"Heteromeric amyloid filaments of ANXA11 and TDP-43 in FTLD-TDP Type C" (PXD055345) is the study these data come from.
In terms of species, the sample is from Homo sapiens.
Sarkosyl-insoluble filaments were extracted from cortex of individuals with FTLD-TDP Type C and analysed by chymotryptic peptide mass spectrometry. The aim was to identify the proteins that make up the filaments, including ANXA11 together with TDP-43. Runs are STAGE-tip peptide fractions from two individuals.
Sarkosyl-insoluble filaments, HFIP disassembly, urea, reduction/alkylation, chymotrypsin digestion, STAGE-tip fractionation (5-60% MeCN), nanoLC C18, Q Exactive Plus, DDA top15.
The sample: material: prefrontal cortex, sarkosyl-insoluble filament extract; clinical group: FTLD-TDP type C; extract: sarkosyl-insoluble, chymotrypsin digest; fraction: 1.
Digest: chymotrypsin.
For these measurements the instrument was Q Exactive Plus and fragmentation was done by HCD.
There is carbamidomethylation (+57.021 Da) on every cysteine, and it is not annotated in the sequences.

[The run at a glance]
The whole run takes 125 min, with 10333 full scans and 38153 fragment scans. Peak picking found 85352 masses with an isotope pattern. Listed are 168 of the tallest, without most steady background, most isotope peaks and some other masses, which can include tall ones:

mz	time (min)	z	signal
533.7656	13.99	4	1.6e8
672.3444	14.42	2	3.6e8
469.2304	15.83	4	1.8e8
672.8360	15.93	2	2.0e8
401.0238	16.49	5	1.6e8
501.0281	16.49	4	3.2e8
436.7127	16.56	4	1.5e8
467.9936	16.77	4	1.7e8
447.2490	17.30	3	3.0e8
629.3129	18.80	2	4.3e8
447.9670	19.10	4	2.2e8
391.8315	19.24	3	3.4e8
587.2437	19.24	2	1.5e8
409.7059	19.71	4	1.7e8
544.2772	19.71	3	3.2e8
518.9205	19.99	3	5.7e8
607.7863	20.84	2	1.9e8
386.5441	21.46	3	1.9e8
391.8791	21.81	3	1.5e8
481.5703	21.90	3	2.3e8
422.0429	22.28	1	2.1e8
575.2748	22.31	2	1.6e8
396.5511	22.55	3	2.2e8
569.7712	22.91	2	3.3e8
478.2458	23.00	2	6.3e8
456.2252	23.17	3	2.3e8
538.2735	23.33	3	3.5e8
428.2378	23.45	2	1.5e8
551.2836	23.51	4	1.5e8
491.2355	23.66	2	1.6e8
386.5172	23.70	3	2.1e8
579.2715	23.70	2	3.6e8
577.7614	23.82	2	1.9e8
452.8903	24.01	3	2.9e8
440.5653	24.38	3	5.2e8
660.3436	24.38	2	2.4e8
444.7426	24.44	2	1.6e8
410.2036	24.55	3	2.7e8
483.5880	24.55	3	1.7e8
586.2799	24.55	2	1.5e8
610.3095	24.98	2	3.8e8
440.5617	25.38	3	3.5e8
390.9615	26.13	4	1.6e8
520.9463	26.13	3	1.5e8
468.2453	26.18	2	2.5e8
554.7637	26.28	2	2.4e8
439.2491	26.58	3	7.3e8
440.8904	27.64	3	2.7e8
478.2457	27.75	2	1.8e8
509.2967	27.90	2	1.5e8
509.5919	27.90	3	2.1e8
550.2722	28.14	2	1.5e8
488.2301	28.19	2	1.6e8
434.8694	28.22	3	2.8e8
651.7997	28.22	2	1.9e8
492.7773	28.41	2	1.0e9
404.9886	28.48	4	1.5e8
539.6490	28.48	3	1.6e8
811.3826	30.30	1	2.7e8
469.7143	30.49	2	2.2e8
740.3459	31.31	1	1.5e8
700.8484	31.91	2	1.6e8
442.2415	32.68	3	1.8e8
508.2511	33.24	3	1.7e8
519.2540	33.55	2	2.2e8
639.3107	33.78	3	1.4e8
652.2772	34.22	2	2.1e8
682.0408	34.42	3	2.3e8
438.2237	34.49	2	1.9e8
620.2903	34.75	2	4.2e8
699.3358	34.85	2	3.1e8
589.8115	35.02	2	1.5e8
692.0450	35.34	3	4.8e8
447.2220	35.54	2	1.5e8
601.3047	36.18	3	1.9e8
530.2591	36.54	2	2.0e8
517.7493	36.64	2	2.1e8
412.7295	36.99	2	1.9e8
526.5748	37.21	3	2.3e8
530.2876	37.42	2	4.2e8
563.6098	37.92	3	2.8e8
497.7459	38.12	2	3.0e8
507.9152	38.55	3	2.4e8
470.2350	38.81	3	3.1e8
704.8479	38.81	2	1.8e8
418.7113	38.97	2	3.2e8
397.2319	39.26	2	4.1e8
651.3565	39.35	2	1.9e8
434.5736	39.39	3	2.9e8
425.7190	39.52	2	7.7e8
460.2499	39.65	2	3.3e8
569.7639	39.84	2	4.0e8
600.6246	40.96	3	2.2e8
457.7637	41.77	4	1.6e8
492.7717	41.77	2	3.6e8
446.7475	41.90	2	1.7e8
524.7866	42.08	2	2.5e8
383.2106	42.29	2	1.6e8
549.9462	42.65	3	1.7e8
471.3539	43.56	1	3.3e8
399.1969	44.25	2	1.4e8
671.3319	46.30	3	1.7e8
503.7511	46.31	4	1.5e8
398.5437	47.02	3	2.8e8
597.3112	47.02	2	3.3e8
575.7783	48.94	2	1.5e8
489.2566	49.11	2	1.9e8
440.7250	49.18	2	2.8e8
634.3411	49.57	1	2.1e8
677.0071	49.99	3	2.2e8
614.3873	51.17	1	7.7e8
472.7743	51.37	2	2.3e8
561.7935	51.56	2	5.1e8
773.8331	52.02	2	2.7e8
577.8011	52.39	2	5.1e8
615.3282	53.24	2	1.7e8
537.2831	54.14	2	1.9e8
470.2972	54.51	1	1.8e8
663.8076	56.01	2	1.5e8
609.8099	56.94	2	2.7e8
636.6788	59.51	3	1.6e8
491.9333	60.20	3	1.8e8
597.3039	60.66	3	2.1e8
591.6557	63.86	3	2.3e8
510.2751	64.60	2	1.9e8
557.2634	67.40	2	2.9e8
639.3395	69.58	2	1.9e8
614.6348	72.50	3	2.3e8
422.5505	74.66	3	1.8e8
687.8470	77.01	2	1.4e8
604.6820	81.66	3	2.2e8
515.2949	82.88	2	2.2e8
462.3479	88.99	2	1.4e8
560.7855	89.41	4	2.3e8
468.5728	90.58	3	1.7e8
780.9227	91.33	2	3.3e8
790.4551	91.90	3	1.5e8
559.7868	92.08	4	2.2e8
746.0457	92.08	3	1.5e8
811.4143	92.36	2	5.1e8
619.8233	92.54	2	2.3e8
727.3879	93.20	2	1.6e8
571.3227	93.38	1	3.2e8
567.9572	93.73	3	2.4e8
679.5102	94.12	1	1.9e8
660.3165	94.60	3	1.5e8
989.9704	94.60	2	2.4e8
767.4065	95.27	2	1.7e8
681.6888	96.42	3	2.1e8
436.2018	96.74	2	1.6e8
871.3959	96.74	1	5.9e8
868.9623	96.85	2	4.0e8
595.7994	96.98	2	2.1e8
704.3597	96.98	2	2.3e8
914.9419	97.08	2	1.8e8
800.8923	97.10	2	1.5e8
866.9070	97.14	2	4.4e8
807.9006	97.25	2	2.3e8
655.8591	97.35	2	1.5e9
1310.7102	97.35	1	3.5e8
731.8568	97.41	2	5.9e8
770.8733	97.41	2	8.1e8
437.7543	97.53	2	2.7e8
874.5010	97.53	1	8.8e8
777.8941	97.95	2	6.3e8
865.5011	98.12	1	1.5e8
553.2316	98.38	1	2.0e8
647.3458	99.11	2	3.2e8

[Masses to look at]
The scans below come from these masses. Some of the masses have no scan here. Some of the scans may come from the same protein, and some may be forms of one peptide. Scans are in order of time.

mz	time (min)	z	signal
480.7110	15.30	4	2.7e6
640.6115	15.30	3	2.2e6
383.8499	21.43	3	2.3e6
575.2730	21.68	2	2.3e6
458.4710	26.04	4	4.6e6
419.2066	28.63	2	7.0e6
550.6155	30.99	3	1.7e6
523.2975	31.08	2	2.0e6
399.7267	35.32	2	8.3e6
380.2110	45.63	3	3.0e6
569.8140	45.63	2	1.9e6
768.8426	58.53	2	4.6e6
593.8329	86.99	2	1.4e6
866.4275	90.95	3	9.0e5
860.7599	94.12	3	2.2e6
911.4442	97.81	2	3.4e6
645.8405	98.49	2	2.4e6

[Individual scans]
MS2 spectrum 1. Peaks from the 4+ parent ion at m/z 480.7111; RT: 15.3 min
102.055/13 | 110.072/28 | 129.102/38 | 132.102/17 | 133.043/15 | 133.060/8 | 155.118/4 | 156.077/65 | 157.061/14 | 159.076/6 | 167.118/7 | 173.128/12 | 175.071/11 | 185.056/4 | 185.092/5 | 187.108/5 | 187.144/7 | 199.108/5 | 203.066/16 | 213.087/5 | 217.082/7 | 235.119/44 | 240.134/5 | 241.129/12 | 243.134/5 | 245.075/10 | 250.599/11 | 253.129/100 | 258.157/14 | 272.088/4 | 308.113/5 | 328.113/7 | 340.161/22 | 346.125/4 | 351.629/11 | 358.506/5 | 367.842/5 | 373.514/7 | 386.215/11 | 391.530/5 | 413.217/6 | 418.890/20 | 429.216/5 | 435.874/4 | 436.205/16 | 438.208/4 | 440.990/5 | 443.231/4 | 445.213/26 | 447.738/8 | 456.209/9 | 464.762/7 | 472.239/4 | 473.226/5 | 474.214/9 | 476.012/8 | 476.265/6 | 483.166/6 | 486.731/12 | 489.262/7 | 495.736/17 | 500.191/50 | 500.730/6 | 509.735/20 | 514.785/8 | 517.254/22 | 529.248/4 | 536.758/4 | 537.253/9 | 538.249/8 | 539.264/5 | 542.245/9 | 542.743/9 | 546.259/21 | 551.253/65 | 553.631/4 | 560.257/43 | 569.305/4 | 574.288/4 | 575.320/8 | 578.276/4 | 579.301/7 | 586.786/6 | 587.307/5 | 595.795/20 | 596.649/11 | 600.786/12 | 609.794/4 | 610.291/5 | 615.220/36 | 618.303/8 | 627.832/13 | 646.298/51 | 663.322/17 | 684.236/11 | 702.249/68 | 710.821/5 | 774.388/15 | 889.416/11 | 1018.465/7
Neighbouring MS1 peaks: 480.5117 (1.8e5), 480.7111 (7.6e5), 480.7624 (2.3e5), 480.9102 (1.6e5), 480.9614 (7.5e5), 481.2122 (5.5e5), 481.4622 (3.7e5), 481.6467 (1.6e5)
Plausible peptides: {"TRQMEKDETVSDCSPH": "99%"}
Protein: F-actin-capping protein subunit beta (CAPZB, P47756)
Assigned peaks: 253.129 [y2+], 702.249 [y6+], 551.253 [b9-H2O++], 156.077 [y1+], 646.298 [b5+], 500.191 [y4+], 235.119 [y2-H2O+], 560.257 [b9++], 615.220 [y5+], 110.072 [imm H], 445.213 [b7++], 517.254 [b4+], 340.161 [y3+], 509.735 [b8++], 203.066 [internal SD], 436.205 [b7-H2O++], 133.043 [imm C(cam)], 774.388 [b6+], 258.157 [b2+], 102.055 [imm E], 600.786 [b10-H2O++], 241.129 [b2-NH3+], 889.416 [b7+], 175.071 [internal SD-CO], 386.215 [b3+], 351.629 [y6++], 250.599 [y4++], 684.236 [y6-H2O+], 245.075 [internal DE], 474.214 [b12+++], 618.303 [a5+], 217.082 [internal DE-CO], 328.113 [internal DET-H2O], 1018.465 [b8+], 489.262 [a4+], 500.730 [b8-H2O++], 187.108 [internal VS], 308.113 [y5++], 710.821 [b12++], 610.291 [b10++ M+1], 185.092 [internal SP], 609.794 [b10++], 435.874 [b11+++], 346.125 [internal DET], 185.056 [internal SD-H2O]

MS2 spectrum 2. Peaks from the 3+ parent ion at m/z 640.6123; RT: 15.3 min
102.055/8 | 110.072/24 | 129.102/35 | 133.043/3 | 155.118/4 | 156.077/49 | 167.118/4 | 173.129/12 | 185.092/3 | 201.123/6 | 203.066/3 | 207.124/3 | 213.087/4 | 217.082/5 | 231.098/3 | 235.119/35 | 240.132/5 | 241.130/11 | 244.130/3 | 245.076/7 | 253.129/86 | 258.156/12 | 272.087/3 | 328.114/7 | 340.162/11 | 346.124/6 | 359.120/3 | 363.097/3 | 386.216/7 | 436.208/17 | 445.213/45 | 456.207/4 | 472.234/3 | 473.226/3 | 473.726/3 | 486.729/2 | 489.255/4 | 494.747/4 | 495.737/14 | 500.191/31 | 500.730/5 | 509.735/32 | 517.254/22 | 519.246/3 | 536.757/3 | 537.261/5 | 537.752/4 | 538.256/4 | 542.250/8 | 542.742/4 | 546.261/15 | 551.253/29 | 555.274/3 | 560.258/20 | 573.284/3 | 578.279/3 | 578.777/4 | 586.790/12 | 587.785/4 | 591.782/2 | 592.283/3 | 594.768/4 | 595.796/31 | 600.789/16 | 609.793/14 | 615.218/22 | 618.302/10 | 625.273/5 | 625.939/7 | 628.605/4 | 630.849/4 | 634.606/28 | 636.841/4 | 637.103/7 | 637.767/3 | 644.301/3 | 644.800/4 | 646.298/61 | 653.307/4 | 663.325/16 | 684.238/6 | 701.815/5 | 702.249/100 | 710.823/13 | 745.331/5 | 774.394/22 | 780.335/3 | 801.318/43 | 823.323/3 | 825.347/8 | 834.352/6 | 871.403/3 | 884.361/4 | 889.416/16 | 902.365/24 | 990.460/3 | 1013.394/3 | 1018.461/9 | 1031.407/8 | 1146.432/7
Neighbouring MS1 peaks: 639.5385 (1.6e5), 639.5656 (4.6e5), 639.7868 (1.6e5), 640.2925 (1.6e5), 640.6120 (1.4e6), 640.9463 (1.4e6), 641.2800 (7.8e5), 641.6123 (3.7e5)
Same neutral mass as scan 1, at another charge and at about the same time. Recurring here: scan 1's b10++, b12++, y1+, y2+, y3+, y4+, y5+ and y6+.
Plausible peptides: {"TRQMEKDETVSDCSPH": "99%"}
Protein: F-actin-capping protein subunit beta (CAPZB, P47756)
Assigned peaks: 702.249 [y6+], 253.129 [y2+], 646.298 [b5+], 156.077 [y1+], 445.213 [b7++], 801.318 [y7+], 235.119 [y2-H2O+], 509.735 [b8++], 500.191 [y4+], 551.253 [b9-H2O++], 634.606 [precursor-H2O+++], 902.365 [y8+], 110.072 [imm H], 517.254 [b4+], 774.394 [b6+], 615.218 [y5+], 560.258 [b9++], 436.208 [b7-H2O++], 889.416 [b7+], 600.789 [b10-H2O++], 609.793 [b10++], 710.823 [b12++], 173.129 [internal TV-CO], 258.156 [b2+], 340.162 [y3+], 241.130 [b2-NH3+], 618.302 [a5+], 1018.461 [b8+], 102.055 [imm E], 825.347 [b14-H2O++], 1031.407 [y9+], 386.216 [b3+], 245.076 [internal DE], 1146.432 [y10+], 328.114 [internal DET-H2O], 684.238 [y6-H2O+], 834.352 [b14++], 201.123 [internal TV], 346.124 [internal DET], 217.082 [internal DE-CO], 500.730 [b8-H2O++], 701.815 [b12-H2O++], 653.307 [b11++], 644.800 [b11-NH3++], 213.087 [internal ET-H2O], 884.361 [y8-H2O+], 1013.394 [y9-H2O+], 644.301 [b11-H2O++], 185.092 [internal SP], 823.323 [y14-NH3++], 363.097 [internal SDC], 990.460 [a8+], 133.043 [imm C(cam)], 637.767 [y11++], 203.066 [internal SD], 244.130 [internal KD], 871.403 [b7-H2O+], 231.098 [internal ET]

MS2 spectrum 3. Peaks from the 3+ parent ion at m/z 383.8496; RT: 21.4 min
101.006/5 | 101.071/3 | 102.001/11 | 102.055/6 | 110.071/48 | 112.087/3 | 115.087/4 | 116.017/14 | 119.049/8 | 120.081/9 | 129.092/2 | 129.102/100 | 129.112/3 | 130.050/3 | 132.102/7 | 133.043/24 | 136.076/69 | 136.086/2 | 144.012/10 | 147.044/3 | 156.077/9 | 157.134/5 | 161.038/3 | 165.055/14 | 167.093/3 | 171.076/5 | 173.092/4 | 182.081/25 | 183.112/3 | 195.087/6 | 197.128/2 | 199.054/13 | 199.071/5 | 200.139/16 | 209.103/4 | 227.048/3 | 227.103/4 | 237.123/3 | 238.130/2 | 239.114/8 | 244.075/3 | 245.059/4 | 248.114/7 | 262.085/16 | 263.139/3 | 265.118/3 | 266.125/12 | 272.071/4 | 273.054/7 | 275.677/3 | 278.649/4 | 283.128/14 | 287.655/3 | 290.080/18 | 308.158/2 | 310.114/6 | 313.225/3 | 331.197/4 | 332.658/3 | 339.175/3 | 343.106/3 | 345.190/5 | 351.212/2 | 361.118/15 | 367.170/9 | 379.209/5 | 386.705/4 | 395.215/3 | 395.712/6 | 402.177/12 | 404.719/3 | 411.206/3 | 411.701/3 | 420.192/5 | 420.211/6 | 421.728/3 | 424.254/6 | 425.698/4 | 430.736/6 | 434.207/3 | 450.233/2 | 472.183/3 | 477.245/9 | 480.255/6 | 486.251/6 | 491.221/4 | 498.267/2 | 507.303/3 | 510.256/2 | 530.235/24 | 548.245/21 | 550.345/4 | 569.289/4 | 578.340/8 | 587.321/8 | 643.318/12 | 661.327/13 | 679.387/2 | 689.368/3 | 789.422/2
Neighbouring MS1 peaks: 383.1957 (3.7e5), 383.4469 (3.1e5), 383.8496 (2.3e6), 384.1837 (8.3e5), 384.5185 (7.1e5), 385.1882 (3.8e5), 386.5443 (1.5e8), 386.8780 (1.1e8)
Plausible peptides: {"CEAKLGAHTY": "99%"}
Protein: Double-stranded RNA-specific editase B2 (ADARB2, Q9NS39)
Assigned peaks: 136.076 [imm Y], 110.071 [imm H], 182.081 [y1+], 133.043 [a1+], 530.235 [y5-H2O+], 548.245 [y5+], 290.080 [b2+], 200.139 [internal AK], 262.085 [a2+], 361.118 [b3+], 283.128 [y2+], 661.327 [y6+], 402.177 [y3-H2O+], 643.318 [y6-H2O+], 266.125 [internal GAH], 367.170 [internal GAHT], 239.114 [internal HT], 486.251 [y9-H2O++], 102.055 [imm E], 430.736 [y8++], 420.192 [y3+], 379.209 [internal LGAH], 209.103 [internal AH], 425.698 [b8-NH3++], 491.221 [y4+], 272.071 [b2-H2O+], 386.705 [y7-NH3++], 434.207 [b8++], 421.728 [y8-H2O++], 343.106 [b3-H2O+], 313.225 [internal AKL], 265.118 [y2-H2O+], 395.215 [y7++], 472.183 [b4-NH3+], 789.422 [y7+]

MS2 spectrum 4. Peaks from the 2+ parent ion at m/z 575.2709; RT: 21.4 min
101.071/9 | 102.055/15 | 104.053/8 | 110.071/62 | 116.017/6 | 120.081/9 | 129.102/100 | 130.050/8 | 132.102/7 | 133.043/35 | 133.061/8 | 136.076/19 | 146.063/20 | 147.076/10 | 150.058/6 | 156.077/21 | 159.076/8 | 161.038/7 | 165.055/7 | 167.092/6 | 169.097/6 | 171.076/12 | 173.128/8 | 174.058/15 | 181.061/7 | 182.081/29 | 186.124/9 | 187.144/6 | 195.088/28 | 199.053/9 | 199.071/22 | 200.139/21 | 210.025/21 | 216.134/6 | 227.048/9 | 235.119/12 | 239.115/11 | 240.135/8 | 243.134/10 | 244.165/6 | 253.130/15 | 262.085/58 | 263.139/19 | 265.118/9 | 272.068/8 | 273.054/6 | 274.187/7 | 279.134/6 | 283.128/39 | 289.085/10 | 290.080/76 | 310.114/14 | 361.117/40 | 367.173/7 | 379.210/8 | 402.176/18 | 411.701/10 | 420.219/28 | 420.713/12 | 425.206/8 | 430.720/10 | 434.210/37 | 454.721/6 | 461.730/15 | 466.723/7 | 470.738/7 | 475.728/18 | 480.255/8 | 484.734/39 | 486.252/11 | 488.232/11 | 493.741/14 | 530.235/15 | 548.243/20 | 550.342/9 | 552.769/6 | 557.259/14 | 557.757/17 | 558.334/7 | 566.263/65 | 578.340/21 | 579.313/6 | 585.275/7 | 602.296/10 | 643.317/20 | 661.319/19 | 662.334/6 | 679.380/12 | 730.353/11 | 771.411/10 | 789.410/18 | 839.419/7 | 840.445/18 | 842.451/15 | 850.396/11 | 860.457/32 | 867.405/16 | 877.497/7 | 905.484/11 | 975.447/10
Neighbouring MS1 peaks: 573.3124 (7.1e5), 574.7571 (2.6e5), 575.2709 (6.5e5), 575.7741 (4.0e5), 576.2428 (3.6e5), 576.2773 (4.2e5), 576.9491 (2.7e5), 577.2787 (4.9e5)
The same neutral mass as scan 3, in a different charge state and at about the same time. The peaks in common include scan 3's b2+, b3+, b8++, y1+, y2+, y5+ and y6+.
Plausible peptides: {"CEAKLGAHTY": "99%"}
Protein: Double-stranded RNA-specific editase B2 (ADARB2, Q9NS39)
Assigned peaks: 290.080 [b2+], 566.263 [precursor-H2O++], 110.071 [imm H], 262.085 [a2+], 361.117 [b3+], 484.734 [b9++], 283.128 [y2+], 434.210 [b8++], 133.043 [a1+], 860.457 [y8+], 182.081 [y1+], 200.139 [internal AK], 643.317 [y6-H2O+], 548.243 [y5+], 661.319 [y6+], 136.076 [imm Y], 475.728 [b9-H2O++], 402.176 [y3-H2O+], 867.405 [b8+], 842.451 [y8-H2O+], 530.235 [y5-H2O+], 102.055 [imm E], 730.353 [b7+], 850.396 [b8-NH3+], 486.252 [y9-H2O++], 239.115 [internal HT], 771.411 [y7-H2O+], 602.296 [b5+], 265.118 [y2-H2O+], 379.210 [internal LGAH], 272.068 [b2-H2O+], 425.206 [b8-H2O++], 839.419 [a8+], 367.173 [internal GAHT], 585.275 [b5-NH3+]

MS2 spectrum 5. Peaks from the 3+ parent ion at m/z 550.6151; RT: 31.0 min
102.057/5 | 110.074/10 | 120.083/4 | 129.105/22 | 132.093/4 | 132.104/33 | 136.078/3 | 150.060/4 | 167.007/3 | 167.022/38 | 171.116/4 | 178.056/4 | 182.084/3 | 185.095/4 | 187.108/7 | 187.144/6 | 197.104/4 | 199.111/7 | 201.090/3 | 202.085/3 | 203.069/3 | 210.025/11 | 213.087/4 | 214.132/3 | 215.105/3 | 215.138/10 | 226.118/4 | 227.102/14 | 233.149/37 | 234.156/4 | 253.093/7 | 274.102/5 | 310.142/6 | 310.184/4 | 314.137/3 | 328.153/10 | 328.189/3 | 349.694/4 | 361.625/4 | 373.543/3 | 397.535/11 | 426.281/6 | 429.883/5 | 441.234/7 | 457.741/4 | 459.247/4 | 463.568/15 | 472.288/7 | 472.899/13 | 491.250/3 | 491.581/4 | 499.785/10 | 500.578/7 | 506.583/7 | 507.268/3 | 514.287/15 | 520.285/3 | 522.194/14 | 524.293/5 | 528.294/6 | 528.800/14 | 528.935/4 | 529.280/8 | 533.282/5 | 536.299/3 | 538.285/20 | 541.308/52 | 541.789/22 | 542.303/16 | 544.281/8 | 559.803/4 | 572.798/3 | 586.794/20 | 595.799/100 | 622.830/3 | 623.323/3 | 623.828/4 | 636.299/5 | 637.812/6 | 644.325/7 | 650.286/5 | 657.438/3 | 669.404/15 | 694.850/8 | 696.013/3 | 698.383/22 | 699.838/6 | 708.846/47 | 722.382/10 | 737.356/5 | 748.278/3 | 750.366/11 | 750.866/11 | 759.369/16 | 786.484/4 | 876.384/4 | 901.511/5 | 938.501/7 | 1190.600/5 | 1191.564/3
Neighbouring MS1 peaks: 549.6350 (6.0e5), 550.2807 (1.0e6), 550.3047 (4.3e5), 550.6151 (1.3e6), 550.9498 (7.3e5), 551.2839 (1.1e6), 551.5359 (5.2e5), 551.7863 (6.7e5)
Plausible peptides: {"GRIVDKPGDHDPETL at M+1": "99%"}
Protein: CCA tRNA nucleotidyltransferase 1, mitochondrial (TRNT1, Q96Q11)
Assigned peaks: 595.799 [b11++], 541.308 [b5+], 708.846 [b13++], 233.149 [y2+], 132.104 [y1+], 586.794 [b11-H2O++], 538.285 [b10++], 759.369 [b14++], 669.404 [b6+], 522.194 [internal PGDHD], 227.102 [internal PE], 750.866 [b14-H2O++ M+1], 750.366 [b14-H2O++], 215.138 [y2-H2O+], 110.074 [imm H], 544.281 [precursor-H2O+++], 529.280 [b10-H2O++], 253.093 [internal DH], 644.325 [b12++], 441.234 [y4-H2O+], 938.501 [b9+], 187.108 [internal VD-CO], 699.838 [b13-H2O++], 426.281 [b4+], 1190.600 [b11+], 213.087 [internal DP], 459.247 [y4+], 197.104 [b2-NH3+], 310.184 [b3-NH3+], 215.105 [internal VD], 214.132 [b2+]

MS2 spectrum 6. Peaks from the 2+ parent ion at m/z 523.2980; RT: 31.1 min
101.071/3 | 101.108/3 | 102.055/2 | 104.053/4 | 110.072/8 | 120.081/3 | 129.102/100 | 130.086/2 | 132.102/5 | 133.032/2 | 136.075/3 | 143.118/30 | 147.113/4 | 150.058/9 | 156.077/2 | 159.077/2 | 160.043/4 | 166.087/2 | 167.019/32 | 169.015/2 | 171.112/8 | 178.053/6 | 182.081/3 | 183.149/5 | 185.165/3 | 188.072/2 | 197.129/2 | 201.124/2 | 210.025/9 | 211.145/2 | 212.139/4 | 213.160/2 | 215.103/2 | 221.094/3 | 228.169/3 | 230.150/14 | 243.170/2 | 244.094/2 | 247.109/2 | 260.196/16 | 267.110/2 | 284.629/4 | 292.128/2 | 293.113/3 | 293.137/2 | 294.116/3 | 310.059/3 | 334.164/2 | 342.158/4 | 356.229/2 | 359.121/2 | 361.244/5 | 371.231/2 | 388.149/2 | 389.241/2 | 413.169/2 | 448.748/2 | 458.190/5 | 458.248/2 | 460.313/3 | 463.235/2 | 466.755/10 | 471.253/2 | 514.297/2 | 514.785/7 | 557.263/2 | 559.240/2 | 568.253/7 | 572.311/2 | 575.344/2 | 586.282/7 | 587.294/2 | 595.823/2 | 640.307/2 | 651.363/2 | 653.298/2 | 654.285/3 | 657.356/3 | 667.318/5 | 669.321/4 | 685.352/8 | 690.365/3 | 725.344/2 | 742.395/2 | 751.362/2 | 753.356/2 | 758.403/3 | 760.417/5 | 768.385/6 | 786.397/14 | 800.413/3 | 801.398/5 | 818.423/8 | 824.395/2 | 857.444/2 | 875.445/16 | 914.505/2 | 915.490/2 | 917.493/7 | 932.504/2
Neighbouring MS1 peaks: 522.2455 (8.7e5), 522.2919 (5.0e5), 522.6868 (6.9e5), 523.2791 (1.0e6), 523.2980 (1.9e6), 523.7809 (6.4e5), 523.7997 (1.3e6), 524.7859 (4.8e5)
Plausible peptides: {"KVQDDVTKL": "99%"}
Protein: CCA tRNA nucleotidyltransferase 1, mitochondrial (TRNT1, Q96Q11)
Assigned peaks: 260.196 [y2+], 786.397 [b7+], 685.352 [b6+], 818.423 [y7+], 514.785 [precursor-NH3++], 586.282 [b5+], 917.493 [y8+], 768.385 [b7-H2O+], 458.190 [internal VQDD], 801.398 [y7-NH3+], 132.102 [y1+], 361.244 [y3+], 101.071 [imm Q], 690.365 [y6+], 460.313 [y4+], 657.356 [a6+], 101.108 [a1+], 228.169 [b2+], 758.403 [a7+], 800.413 [y7-H2O+], 514.297 [precursor-H2O++], 471.253 [b4+], 356.229 [b3+], 359.121 [internal QDD], 243.170 [y2-NH3+], 575.344 [y5+], 448.748 [b8-H2O++], 211.145 [b2-NH3+]

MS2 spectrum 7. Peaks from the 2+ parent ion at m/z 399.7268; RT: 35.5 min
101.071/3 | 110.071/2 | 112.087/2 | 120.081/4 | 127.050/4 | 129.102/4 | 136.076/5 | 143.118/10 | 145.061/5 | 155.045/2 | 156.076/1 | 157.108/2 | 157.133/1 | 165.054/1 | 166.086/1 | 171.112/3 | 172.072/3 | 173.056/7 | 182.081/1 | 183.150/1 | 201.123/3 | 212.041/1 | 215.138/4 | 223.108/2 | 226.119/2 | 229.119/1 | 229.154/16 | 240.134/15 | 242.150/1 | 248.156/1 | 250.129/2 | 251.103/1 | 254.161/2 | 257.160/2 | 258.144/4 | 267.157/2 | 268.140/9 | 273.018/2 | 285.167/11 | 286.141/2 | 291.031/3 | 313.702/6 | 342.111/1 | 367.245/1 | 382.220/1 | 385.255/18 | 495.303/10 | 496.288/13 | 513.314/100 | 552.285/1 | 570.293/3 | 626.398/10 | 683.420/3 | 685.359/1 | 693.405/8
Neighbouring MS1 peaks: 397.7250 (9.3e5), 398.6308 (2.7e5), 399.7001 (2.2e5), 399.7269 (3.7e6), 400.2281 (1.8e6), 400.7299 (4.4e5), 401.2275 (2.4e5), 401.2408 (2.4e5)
Plausible peptides: {"DGIQRPL": "99%"}
Protein: V-type proton ATPase catalytic subunit A (ATP6V1A, P38606)
Assigned peaks: 513.314 [y4+], 385.255 [y3+], 229.154 [y2+], 496.288 [y4-NH3+], 285.167 [internal QR], 626.398 [y5+], 495.303 [y4-H2O+], 143.118 [internal GI-CO], 173.056 [b2+], 313.702 [y5++], 145.061 [a2+], 258.144 [a3+], 570.293 [b5+], 101.071 [imm Q], 171.112 [internal GI], 683.420 [y6+], 112.087 [imm R-NH3], 286.141 [b3+], 254.161 [internal RP], 257.160 [y4++], 155.045 [b2-H2O+], 367.245 [y3-H2O+], 552.285 [b5-H2O+], 242.150 [internal IQ], 382.220 [internal QRP]

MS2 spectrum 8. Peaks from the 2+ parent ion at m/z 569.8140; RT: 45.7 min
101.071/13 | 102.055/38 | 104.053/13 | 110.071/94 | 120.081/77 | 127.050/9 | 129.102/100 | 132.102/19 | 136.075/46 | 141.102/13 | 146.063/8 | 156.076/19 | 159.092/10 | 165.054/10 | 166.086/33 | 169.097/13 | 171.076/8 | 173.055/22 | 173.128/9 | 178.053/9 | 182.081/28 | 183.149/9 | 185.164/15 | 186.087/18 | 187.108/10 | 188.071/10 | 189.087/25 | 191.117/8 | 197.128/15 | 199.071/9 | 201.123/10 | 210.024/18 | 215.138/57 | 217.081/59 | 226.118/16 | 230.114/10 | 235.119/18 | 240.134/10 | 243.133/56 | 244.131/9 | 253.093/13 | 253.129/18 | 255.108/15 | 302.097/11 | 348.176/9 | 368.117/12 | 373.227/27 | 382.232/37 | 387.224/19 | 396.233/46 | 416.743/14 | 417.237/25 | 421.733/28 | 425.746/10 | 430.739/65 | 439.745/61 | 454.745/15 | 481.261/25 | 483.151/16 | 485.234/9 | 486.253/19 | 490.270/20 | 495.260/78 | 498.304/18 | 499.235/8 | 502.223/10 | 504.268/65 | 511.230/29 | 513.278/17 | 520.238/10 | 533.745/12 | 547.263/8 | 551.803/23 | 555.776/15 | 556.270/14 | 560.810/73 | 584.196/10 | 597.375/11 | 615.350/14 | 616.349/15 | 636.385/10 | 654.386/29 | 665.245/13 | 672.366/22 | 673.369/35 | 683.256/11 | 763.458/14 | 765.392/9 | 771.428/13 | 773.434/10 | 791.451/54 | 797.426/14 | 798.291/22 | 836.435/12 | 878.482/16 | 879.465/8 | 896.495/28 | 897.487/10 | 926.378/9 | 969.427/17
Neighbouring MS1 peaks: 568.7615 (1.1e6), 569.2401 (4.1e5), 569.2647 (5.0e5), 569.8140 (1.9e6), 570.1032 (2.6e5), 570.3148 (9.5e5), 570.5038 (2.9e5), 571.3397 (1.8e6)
Plausible peptides: {"ELVRVGHSEL": "99%"}
Protein: V-type proton ATPase catalytic subunit A (ATP6V1A, P38606)
Assigned peaks: 110.071 [imm H], 495.260 [b9-H2O++], 560.810 [precursor-H2O++], 504.268 [b9++], 430.739 [b8-H2O++], 439.745 [b8++], 215.138 [a2+], 243.133 [b2+], 791.451 [b7+], 396.233 [b7++], 102.055 [a1+], 654.386 [b6+], 896.495 [y8+], 132.102 [y1+], 387.224 [b7-H2O++], 498.304 [b4+], 878.482 [b8+], 797.426 [y7+], 763.458 [a7+], 597.375 [b5+], 636.385 [b6-H2O+], 773.434 [b7-H2O+], 485.234 [y4+], 348.176 [y3+], 879.465 [y8-NH3+]

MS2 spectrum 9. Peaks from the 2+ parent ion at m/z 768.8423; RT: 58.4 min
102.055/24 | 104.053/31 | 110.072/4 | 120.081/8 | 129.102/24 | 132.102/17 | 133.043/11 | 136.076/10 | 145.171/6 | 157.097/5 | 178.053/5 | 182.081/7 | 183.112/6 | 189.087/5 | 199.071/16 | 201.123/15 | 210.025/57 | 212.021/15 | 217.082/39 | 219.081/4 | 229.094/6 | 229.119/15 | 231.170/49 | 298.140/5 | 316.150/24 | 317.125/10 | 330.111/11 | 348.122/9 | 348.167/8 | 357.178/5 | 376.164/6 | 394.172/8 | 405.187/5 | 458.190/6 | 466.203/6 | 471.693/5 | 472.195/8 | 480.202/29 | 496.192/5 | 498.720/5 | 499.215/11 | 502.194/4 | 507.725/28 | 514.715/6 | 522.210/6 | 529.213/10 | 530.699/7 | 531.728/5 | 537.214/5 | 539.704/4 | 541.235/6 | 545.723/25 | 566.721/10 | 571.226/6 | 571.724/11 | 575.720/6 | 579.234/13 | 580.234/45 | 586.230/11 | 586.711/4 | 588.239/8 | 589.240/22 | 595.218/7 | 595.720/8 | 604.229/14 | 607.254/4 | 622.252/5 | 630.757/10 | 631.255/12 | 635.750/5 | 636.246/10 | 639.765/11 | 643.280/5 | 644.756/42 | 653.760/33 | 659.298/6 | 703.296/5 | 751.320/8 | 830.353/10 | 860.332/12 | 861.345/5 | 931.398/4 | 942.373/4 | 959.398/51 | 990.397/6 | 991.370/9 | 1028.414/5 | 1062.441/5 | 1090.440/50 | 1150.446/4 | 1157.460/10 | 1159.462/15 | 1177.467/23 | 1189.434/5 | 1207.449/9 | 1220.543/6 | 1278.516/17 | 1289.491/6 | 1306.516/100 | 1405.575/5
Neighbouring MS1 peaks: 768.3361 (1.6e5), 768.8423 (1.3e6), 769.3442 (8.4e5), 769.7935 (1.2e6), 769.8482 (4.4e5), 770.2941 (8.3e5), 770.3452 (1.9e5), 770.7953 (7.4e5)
Plausible peptides: {"VGCGERGNEMSEVL": "99%"}
Protein: V-type proton ATPase catalytic subunit A (ATP6V1A, P38606)
Assigned peaks: 1306.516 [b12+], 959.398 [b9+], 1090.440 [b10+], 231.170 [y2+], 580.234 [b11-H2O++], 644.756 [b12-H2O++], 217.082 [internal SE], 653.760 [b12++], 104.053 [imm M], 480.202 [b9++], 545.723 [b10++], 129.102 [a2+], 316.150 [internal SEV], 102.055 [imm E], 1177.467 [b11+], 589.240 [b11++], 132.102 [y1+], 1278.516 [a12+], 199.071 [internal SE-H2O], 229.119 [internal EV], 1159.462 [b11-H2O+], 201.123 [internal EV-CO], 133.043 [imm C(cam)], 330.111 [internal EMS-H2O], 830.353 [b8+], 317.125 [b3+], 348.122 [internal EMS], 659.298 [b6+], 1289.491 [b12-NH3+], 1220.543 [y11+], 157.097 [b2+], 1062.441 [a10+], 189.087 [internal SE-CO], 537.214 [b10-NH3++], 703.296 [b13++], 1405.575 [b13+], 471.693 [b9-NH3++], 298.140 [internal SEV-H2O], 931.398 [a9+], 219.081 [internal MS], 942.373 [b9-NH3+]

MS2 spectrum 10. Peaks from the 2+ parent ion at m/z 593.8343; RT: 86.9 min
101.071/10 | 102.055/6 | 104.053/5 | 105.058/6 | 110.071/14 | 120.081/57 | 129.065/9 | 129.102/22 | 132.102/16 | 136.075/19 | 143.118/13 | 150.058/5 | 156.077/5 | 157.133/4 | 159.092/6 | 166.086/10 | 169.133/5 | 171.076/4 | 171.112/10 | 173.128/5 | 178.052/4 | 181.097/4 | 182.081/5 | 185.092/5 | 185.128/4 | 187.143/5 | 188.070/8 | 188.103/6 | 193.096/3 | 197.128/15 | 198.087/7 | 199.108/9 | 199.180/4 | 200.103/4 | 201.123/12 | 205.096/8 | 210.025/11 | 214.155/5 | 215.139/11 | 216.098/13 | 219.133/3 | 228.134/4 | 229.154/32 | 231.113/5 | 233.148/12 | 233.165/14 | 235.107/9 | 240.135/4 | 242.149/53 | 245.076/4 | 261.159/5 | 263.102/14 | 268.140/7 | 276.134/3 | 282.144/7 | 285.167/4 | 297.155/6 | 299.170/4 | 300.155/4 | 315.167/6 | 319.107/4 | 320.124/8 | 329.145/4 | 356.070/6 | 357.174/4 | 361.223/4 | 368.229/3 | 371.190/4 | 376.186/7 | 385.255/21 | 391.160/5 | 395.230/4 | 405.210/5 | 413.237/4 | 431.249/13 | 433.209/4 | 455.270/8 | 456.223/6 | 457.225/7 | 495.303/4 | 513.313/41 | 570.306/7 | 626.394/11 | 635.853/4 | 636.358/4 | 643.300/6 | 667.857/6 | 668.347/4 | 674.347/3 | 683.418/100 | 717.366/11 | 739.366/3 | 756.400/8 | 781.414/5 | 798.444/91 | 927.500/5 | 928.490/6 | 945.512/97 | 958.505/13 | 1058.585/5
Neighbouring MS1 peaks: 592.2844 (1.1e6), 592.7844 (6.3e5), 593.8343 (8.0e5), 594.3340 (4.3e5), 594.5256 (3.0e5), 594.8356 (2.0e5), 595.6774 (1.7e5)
Compared with scan 7, this peptide measures about 388.21 Da heavier. Shared peaks include that scan's y2+, y3+, y4+, y5+ and y6+. Moved by the same mass: scan 7's b3+ to 674.347 (b7+ here), b5+ to 958.505 (b9+ here).
Plausible peptides: {"GAIFDGIQRPL": "99%"}
Protein: V-type proton ATPase catalytic subunit A (ATP6V1A, P38606)
Assigned peaks: 683.418 [y6+], 945.512 [y8+], 798.444 [y7+], 120.081 [imm F], 242.149 [b3+], 513.313 [y4+], 229.154 [y2+], 385.255 [y3+], 132.102 [y1+], 233.165 [internal IF-CO], 263.102 [internal FD], 143.118 [internal GI-CO], 958.505 [b9+], 626.394 [y5+], 171.112 [internal GI], 101.071 [a2+], 129.065 [b2+], 235.107 [internal FD-CO], 455.270 [internal GIQR], 320.124 [internal FDG], 376.186 [internal IFD], 928.490 [y8-NH3+], 214.155 [a3+], 261.159 [internal IF], 927.500 [y8-H2O+], 781.414 [y7-NH3+], 299.170 [internal GIQ], 495.303 [y4-H2O+], 157.133 [internal AI-CO], 185.128 [internal AI], 285.167 [internal QR], 433.209 [internal IFDG], 674.347 [b7+], 368.229 [y3-NH3+]

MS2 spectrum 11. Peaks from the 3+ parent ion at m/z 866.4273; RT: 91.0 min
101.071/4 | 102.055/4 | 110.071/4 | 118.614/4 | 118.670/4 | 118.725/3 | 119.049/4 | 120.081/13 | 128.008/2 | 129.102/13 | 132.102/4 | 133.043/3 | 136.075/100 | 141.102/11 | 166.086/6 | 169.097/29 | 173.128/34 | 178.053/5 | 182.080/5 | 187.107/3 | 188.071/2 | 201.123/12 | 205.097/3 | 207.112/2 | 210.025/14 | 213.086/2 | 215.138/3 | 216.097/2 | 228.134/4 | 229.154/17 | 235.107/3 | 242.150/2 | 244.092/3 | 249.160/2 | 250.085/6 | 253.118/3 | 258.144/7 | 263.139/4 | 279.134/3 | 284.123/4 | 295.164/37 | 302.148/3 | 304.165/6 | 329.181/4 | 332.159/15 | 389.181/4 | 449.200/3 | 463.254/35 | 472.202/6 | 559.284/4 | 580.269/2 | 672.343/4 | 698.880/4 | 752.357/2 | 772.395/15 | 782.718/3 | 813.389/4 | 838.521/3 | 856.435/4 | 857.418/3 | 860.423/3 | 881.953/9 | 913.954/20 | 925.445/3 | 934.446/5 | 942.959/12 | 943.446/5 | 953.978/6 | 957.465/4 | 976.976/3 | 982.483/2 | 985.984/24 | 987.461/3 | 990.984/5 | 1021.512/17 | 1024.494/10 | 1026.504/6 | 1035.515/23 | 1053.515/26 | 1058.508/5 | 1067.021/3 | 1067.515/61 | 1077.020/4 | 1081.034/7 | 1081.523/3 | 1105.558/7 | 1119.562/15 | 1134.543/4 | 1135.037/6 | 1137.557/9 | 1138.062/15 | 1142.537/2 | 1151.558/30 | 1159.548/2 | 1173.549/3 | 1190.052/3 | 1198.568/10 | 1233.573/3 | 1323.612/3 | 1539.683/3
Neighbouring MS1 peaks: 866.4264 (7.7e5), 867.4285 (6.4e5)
Plausible peptides: {"AEALREISGRLAEM(ox)PADSGYPAYL at M+1": "90%"}
Protein: V-type proton ATPase catalytic subunit A (ATP6V1A, P38606)
Assigned peaks: 136.075 [imm Y], 1067.515 [b20++], 295.164 [y2+], 463.254 [y4+], 1151.558 [b22++], 985.984 [b19++], 913.954 [b17++], 332.159 [internal YPA], 772.395 [b14++], 258.144 [internal ISG], 1058.508 [b20-H2O++], 698.880 [b13++], 132.102 [y1+], 389.181 [internal GYPA], 102.055 [imm E], 856.435 [b16++], 284.123 [internal PAD], 957.465 [b18++], 976.976 [b19-H2O++], 860.423 [precursor-NH3+++], 752.357 [y7-H2O+]

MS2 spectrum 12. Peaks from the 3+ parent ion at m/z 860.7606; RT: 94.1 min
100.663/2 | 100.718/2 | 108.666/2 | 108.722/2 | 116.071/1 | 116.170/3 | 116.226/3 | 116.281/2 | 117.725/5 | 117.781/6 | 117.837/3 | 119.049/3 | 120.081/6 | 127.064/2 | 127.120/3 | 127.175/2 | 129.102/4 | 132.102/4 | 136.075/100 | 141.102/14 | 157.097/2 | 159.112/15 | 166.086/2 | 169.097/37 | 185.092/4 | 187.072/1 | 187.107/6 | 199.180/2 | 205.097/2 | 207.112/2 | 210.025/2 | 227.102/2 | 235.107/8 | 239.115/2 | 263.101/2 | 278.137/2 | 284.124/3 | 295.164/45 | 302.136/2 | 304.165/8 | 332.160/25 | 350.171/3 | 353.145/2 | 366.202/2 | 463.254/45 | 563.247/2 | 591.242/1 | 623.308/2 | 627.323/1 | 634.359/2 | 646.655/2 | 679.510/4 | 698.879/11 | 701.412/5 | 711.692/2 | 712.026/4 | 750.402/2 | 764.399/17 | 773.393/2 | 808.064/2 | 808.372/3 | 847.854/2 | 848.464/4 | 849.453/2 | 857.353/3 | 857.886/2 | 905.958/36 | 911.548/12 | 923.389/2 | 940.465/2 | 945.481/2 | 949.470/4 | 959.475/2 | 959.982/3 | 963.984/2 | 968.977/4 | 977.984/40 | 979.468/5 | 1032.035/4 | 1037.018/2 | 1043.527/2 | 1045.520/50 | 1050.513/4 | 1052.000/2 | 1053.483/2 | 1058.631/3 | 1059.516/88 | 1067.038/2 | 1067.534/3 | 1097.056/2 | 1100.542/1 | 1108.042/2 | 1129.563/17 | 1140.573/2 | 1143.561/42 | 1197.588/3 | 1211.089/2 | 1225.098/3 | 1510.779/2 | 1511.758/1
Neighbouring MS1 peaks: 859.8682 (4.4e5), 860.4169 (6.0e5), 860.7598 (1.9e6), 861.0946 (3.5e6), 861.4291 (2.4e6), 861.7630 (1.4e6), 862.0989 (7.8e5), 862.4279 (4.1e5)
Plausible peptides: {"AEALREISGRLAEMPADSGYPAYL": "90%"}
Protein: V-type proton ATPase catalytic subunit A (ATP6V1A, P38606)
Assigned peaks: 136.075 [imm Y], 1059.516 [b20++], 463.254 [y4+], 295.164 [y2+], 1143.561 [b22++], 977.984 [b19++], 169.097 [internal PA], 905.958 [b17++], 332.160 [internal YPA], 764.399 [b14++], 141.102 [internal PA-CO], 698.879 [b13++], 235.107 [internal AY], 132.102 [y1+], 968.977 [b19-H2O++], 949.470 [b18++], 1050.513 [b20-H2O++], 284.124 [internal PAD], 1225.098 [b23++], 1108.042 [b21++], 634.359 [b12++], 207.112 [internal AY-CO], 1053.483 [y10+], 940.465 [b18-H2O++], 366.202 [y3+], 187.072 [internal AD], 591.242 [internal PADSGY]

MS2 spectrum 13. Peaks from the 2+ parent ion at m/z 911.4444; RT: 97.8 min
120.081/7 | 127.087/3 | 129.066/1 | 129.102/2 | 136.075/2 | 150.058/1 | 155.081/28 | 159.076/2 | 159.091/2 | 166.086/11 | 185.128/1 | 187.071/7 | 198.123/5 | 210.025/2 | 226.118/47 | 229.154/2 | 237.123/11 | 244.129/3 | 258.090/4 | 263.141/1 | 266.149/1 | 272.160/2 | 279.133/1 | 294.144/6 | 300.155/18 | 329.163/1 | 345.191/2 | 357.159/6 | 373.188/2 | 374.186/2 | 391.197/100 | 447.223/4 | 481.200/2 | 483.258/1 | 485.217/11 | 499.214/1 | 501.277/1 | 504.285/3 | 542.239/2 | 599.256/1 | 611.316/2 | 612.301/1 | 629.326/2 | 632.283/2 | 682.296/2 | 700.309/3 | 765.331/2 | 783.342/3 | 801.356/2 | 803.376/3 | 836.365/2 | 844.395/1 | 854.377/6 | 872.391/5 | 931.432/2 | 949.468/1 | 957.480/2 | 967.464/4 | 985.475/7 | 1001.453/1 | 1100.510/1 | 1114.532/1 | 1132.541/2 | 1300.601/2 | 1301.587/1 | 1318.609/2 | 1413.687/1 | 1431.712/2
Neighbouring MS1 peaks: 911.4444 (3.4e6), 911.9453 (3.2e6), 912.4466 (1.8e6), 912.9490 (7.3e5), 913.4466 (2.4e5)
Plausible peptides: {"DALFPCVQGGTTAIPGAF": "99%"}
Protein: V-type proton ATPase catalytic subunit A (ATP6V1A, P38606)
Assigned peaks: 391.197 [y4+], 226.118 [internal PGA], 155.081 [internal PG], 300.155 [b3+], 166.086 [y1+], 237.123 [y2+], 485.217 [internal PCVQ], 120.081 [imm F], 187.071 [b2+], 357.159 [internal PCV], 294.144 [y3+], 258.090 [internal PC], 447.223 [b4+], 504.285 [y5+], 127.087 [internal PG-CO], 803.376 [b7+], 1318.609 [b13+], 1300.601 [b13-H2O+], 931.432 [b8+], 373.188 [y4-H2O+], 272.160 [a3+], 159.076 [a2+], 542.239 [internal PCVQG], 185.128 [internal AL], 1301.587 [b13-NH3+], 599.256 [internal PCVQGG], 129.066 [internal GA], 1413.687 [b14-H2O+]

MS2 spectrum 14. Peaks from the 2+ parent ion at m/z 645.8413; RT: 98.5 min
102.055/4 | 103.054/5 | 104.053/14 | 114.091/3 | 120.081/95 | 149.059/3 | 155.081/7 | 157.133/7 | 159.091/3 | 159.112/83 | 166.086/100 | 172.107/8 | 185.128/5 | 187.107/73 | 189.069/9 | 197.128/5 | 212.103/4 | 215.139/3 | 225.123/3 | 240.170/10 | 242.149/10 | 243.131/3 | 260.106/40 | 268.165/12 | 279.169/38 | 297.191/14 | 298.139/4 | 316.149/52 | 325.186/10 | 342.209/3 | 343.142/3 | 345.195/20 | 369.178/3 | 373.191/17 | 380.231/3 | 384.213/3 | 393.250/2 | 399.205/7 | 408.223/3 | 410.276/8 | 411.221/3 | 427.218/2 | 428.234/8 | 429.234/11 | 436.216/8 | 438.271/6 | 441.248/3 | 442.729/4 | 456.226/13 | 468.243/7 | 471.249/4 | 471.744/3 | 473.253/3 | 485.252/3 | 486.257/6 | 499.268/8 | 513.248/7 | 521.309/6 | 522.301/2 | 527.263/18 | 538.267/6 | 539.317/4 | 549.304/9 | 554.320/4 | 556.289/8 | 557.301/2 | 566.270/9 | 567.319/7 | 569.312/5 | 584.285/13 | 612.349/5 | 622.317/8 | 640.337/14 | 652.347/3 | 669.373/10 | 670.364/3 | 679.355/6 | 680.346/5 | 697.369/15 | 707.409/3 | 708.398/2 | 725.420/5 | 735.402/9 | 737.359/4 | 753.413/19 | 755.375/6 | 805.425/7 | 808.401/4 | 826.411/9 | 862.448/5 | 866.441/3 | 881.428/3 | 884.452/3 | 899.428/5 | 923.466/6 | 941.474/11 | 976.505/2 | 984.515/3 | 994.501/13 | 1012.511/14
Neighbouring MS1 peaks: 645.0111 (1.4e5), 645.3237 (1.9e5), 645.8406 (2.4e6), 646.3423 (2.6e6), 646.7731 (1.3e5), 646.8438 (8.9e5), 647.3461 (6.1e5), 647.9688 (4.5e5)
Plausible peptides: {"SVELGPGIMGAIF": "99%"}
Protein: V-type proton ATPase catalytic subunit A (ATP6V1A, P38606)
Assigned peaks: 166.086 [y1+], 120.081 [imm F], 159.112 [a2+], 187.107 [b2+], 316.149 [b3+], 260.106 [internal MGA], 279.169 [y2+], 753.413 [b8+], 527.263 [internal PGIMGA], 373.191 [internal IMGA], 104.053 [imm M], 1012.511 [b11+], 456.226 [internal PGIMG], 994.501 [b11-H2O+], 268.165 [internal LGP], 941.474 [b10+], 429.234 [b4+], 242.149 [internal GAI], 325.186 [internal LGPG], 189.069 [internal MG], 735.402 [b8-H2O+], 622.317 [b7-H2O+], 399.205 [internal PGIM], 155.081 [internal GP], 805.425 [y8+], 157.133 [internal AI-CO], 468.243 [b5-H2O+], 486.257 [b5+], 923.466 [b10-H2O+], 538.267 [y5+], 862.448 [y9+], 725.420 [a8+], 185.128 [internal AI], 212.103 [internal GPG], 102.055 [imm E], 298.139 [b3-H2O+], 215.139 [internal EL-CO], 411.221 [b4-H2O+], 243.131 [internal EL], 866.441 [b9-H2O+], 984.515 [a11+], 225.123 [internal EL-H2O], 884.452 [b9+]

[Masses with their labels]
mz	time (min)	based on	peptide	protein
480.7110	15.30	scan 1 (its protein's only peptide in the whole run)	TRQMEKDETVSDCSPH	CAPZB (rests on one peptide)
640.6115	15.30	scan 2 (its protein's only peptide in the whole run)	TRQMEKDETVSDCSPH	CAPZB (rests on one peptide)
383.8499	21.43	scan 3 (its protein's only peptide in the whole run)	CEAKLGAHTY	ADARB2 (rests on one peptide)
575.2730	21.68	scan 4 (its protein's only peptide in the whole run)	CEAKLGAHTY	ADARB2 (rests on one peptide)
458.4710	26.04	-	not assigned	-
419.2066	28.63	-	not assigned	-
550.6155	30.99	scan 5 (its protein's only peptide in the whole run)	GRIVDKPGDHDPETL at M+1	TRNT1 (rests on one peptide)
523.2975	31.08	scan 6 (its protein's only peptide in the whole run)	KVQDDVTKL	TRNT1 (rests on one peptide)
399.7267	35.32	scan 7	DGIQRPL	ATP6V1A
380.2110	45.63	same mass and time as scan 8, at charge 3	ELVRVGHSEL	ATP6V1A
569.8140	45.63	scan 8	ELVRVGHSEL	ATP6V1A
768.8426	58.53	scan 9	VGCGERGNEMSEVL	ATP6V1A
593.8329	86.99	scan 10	GAIFDGIQRPL	ATP6V1A
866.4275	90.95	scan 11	AEALREISGRLAEM(ox)PADSGYPAYL at M+1	ATP6V1A
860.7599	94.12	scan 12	AEALREISGRLAEMPADSGYPAYL	ATP6V1A
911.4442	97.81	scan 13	DALFPCVQGGTTAIPGAF	ATP6V1A
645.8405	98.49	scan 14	SVELGPGIMGAIF	ATP6V1A

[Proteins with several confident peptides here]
- Scans 5 and 6: 2 peptides of CCA tRNA nucleotidyltransferase 1, mitochondrial (TRNT1, Q96Q11). These scans cover residues 206-220 and 301-309 of its 434 residues.
- Scans 7, 8, 9, 10, 11, 12, 13 and 14: 7 peptides of V-type proton ATPase catalytic subunit A (ATP6V1A, P38606). These scans cover residues 41-50, 87-106, 235-252, 275-288 and 355-378 of its 617 residues.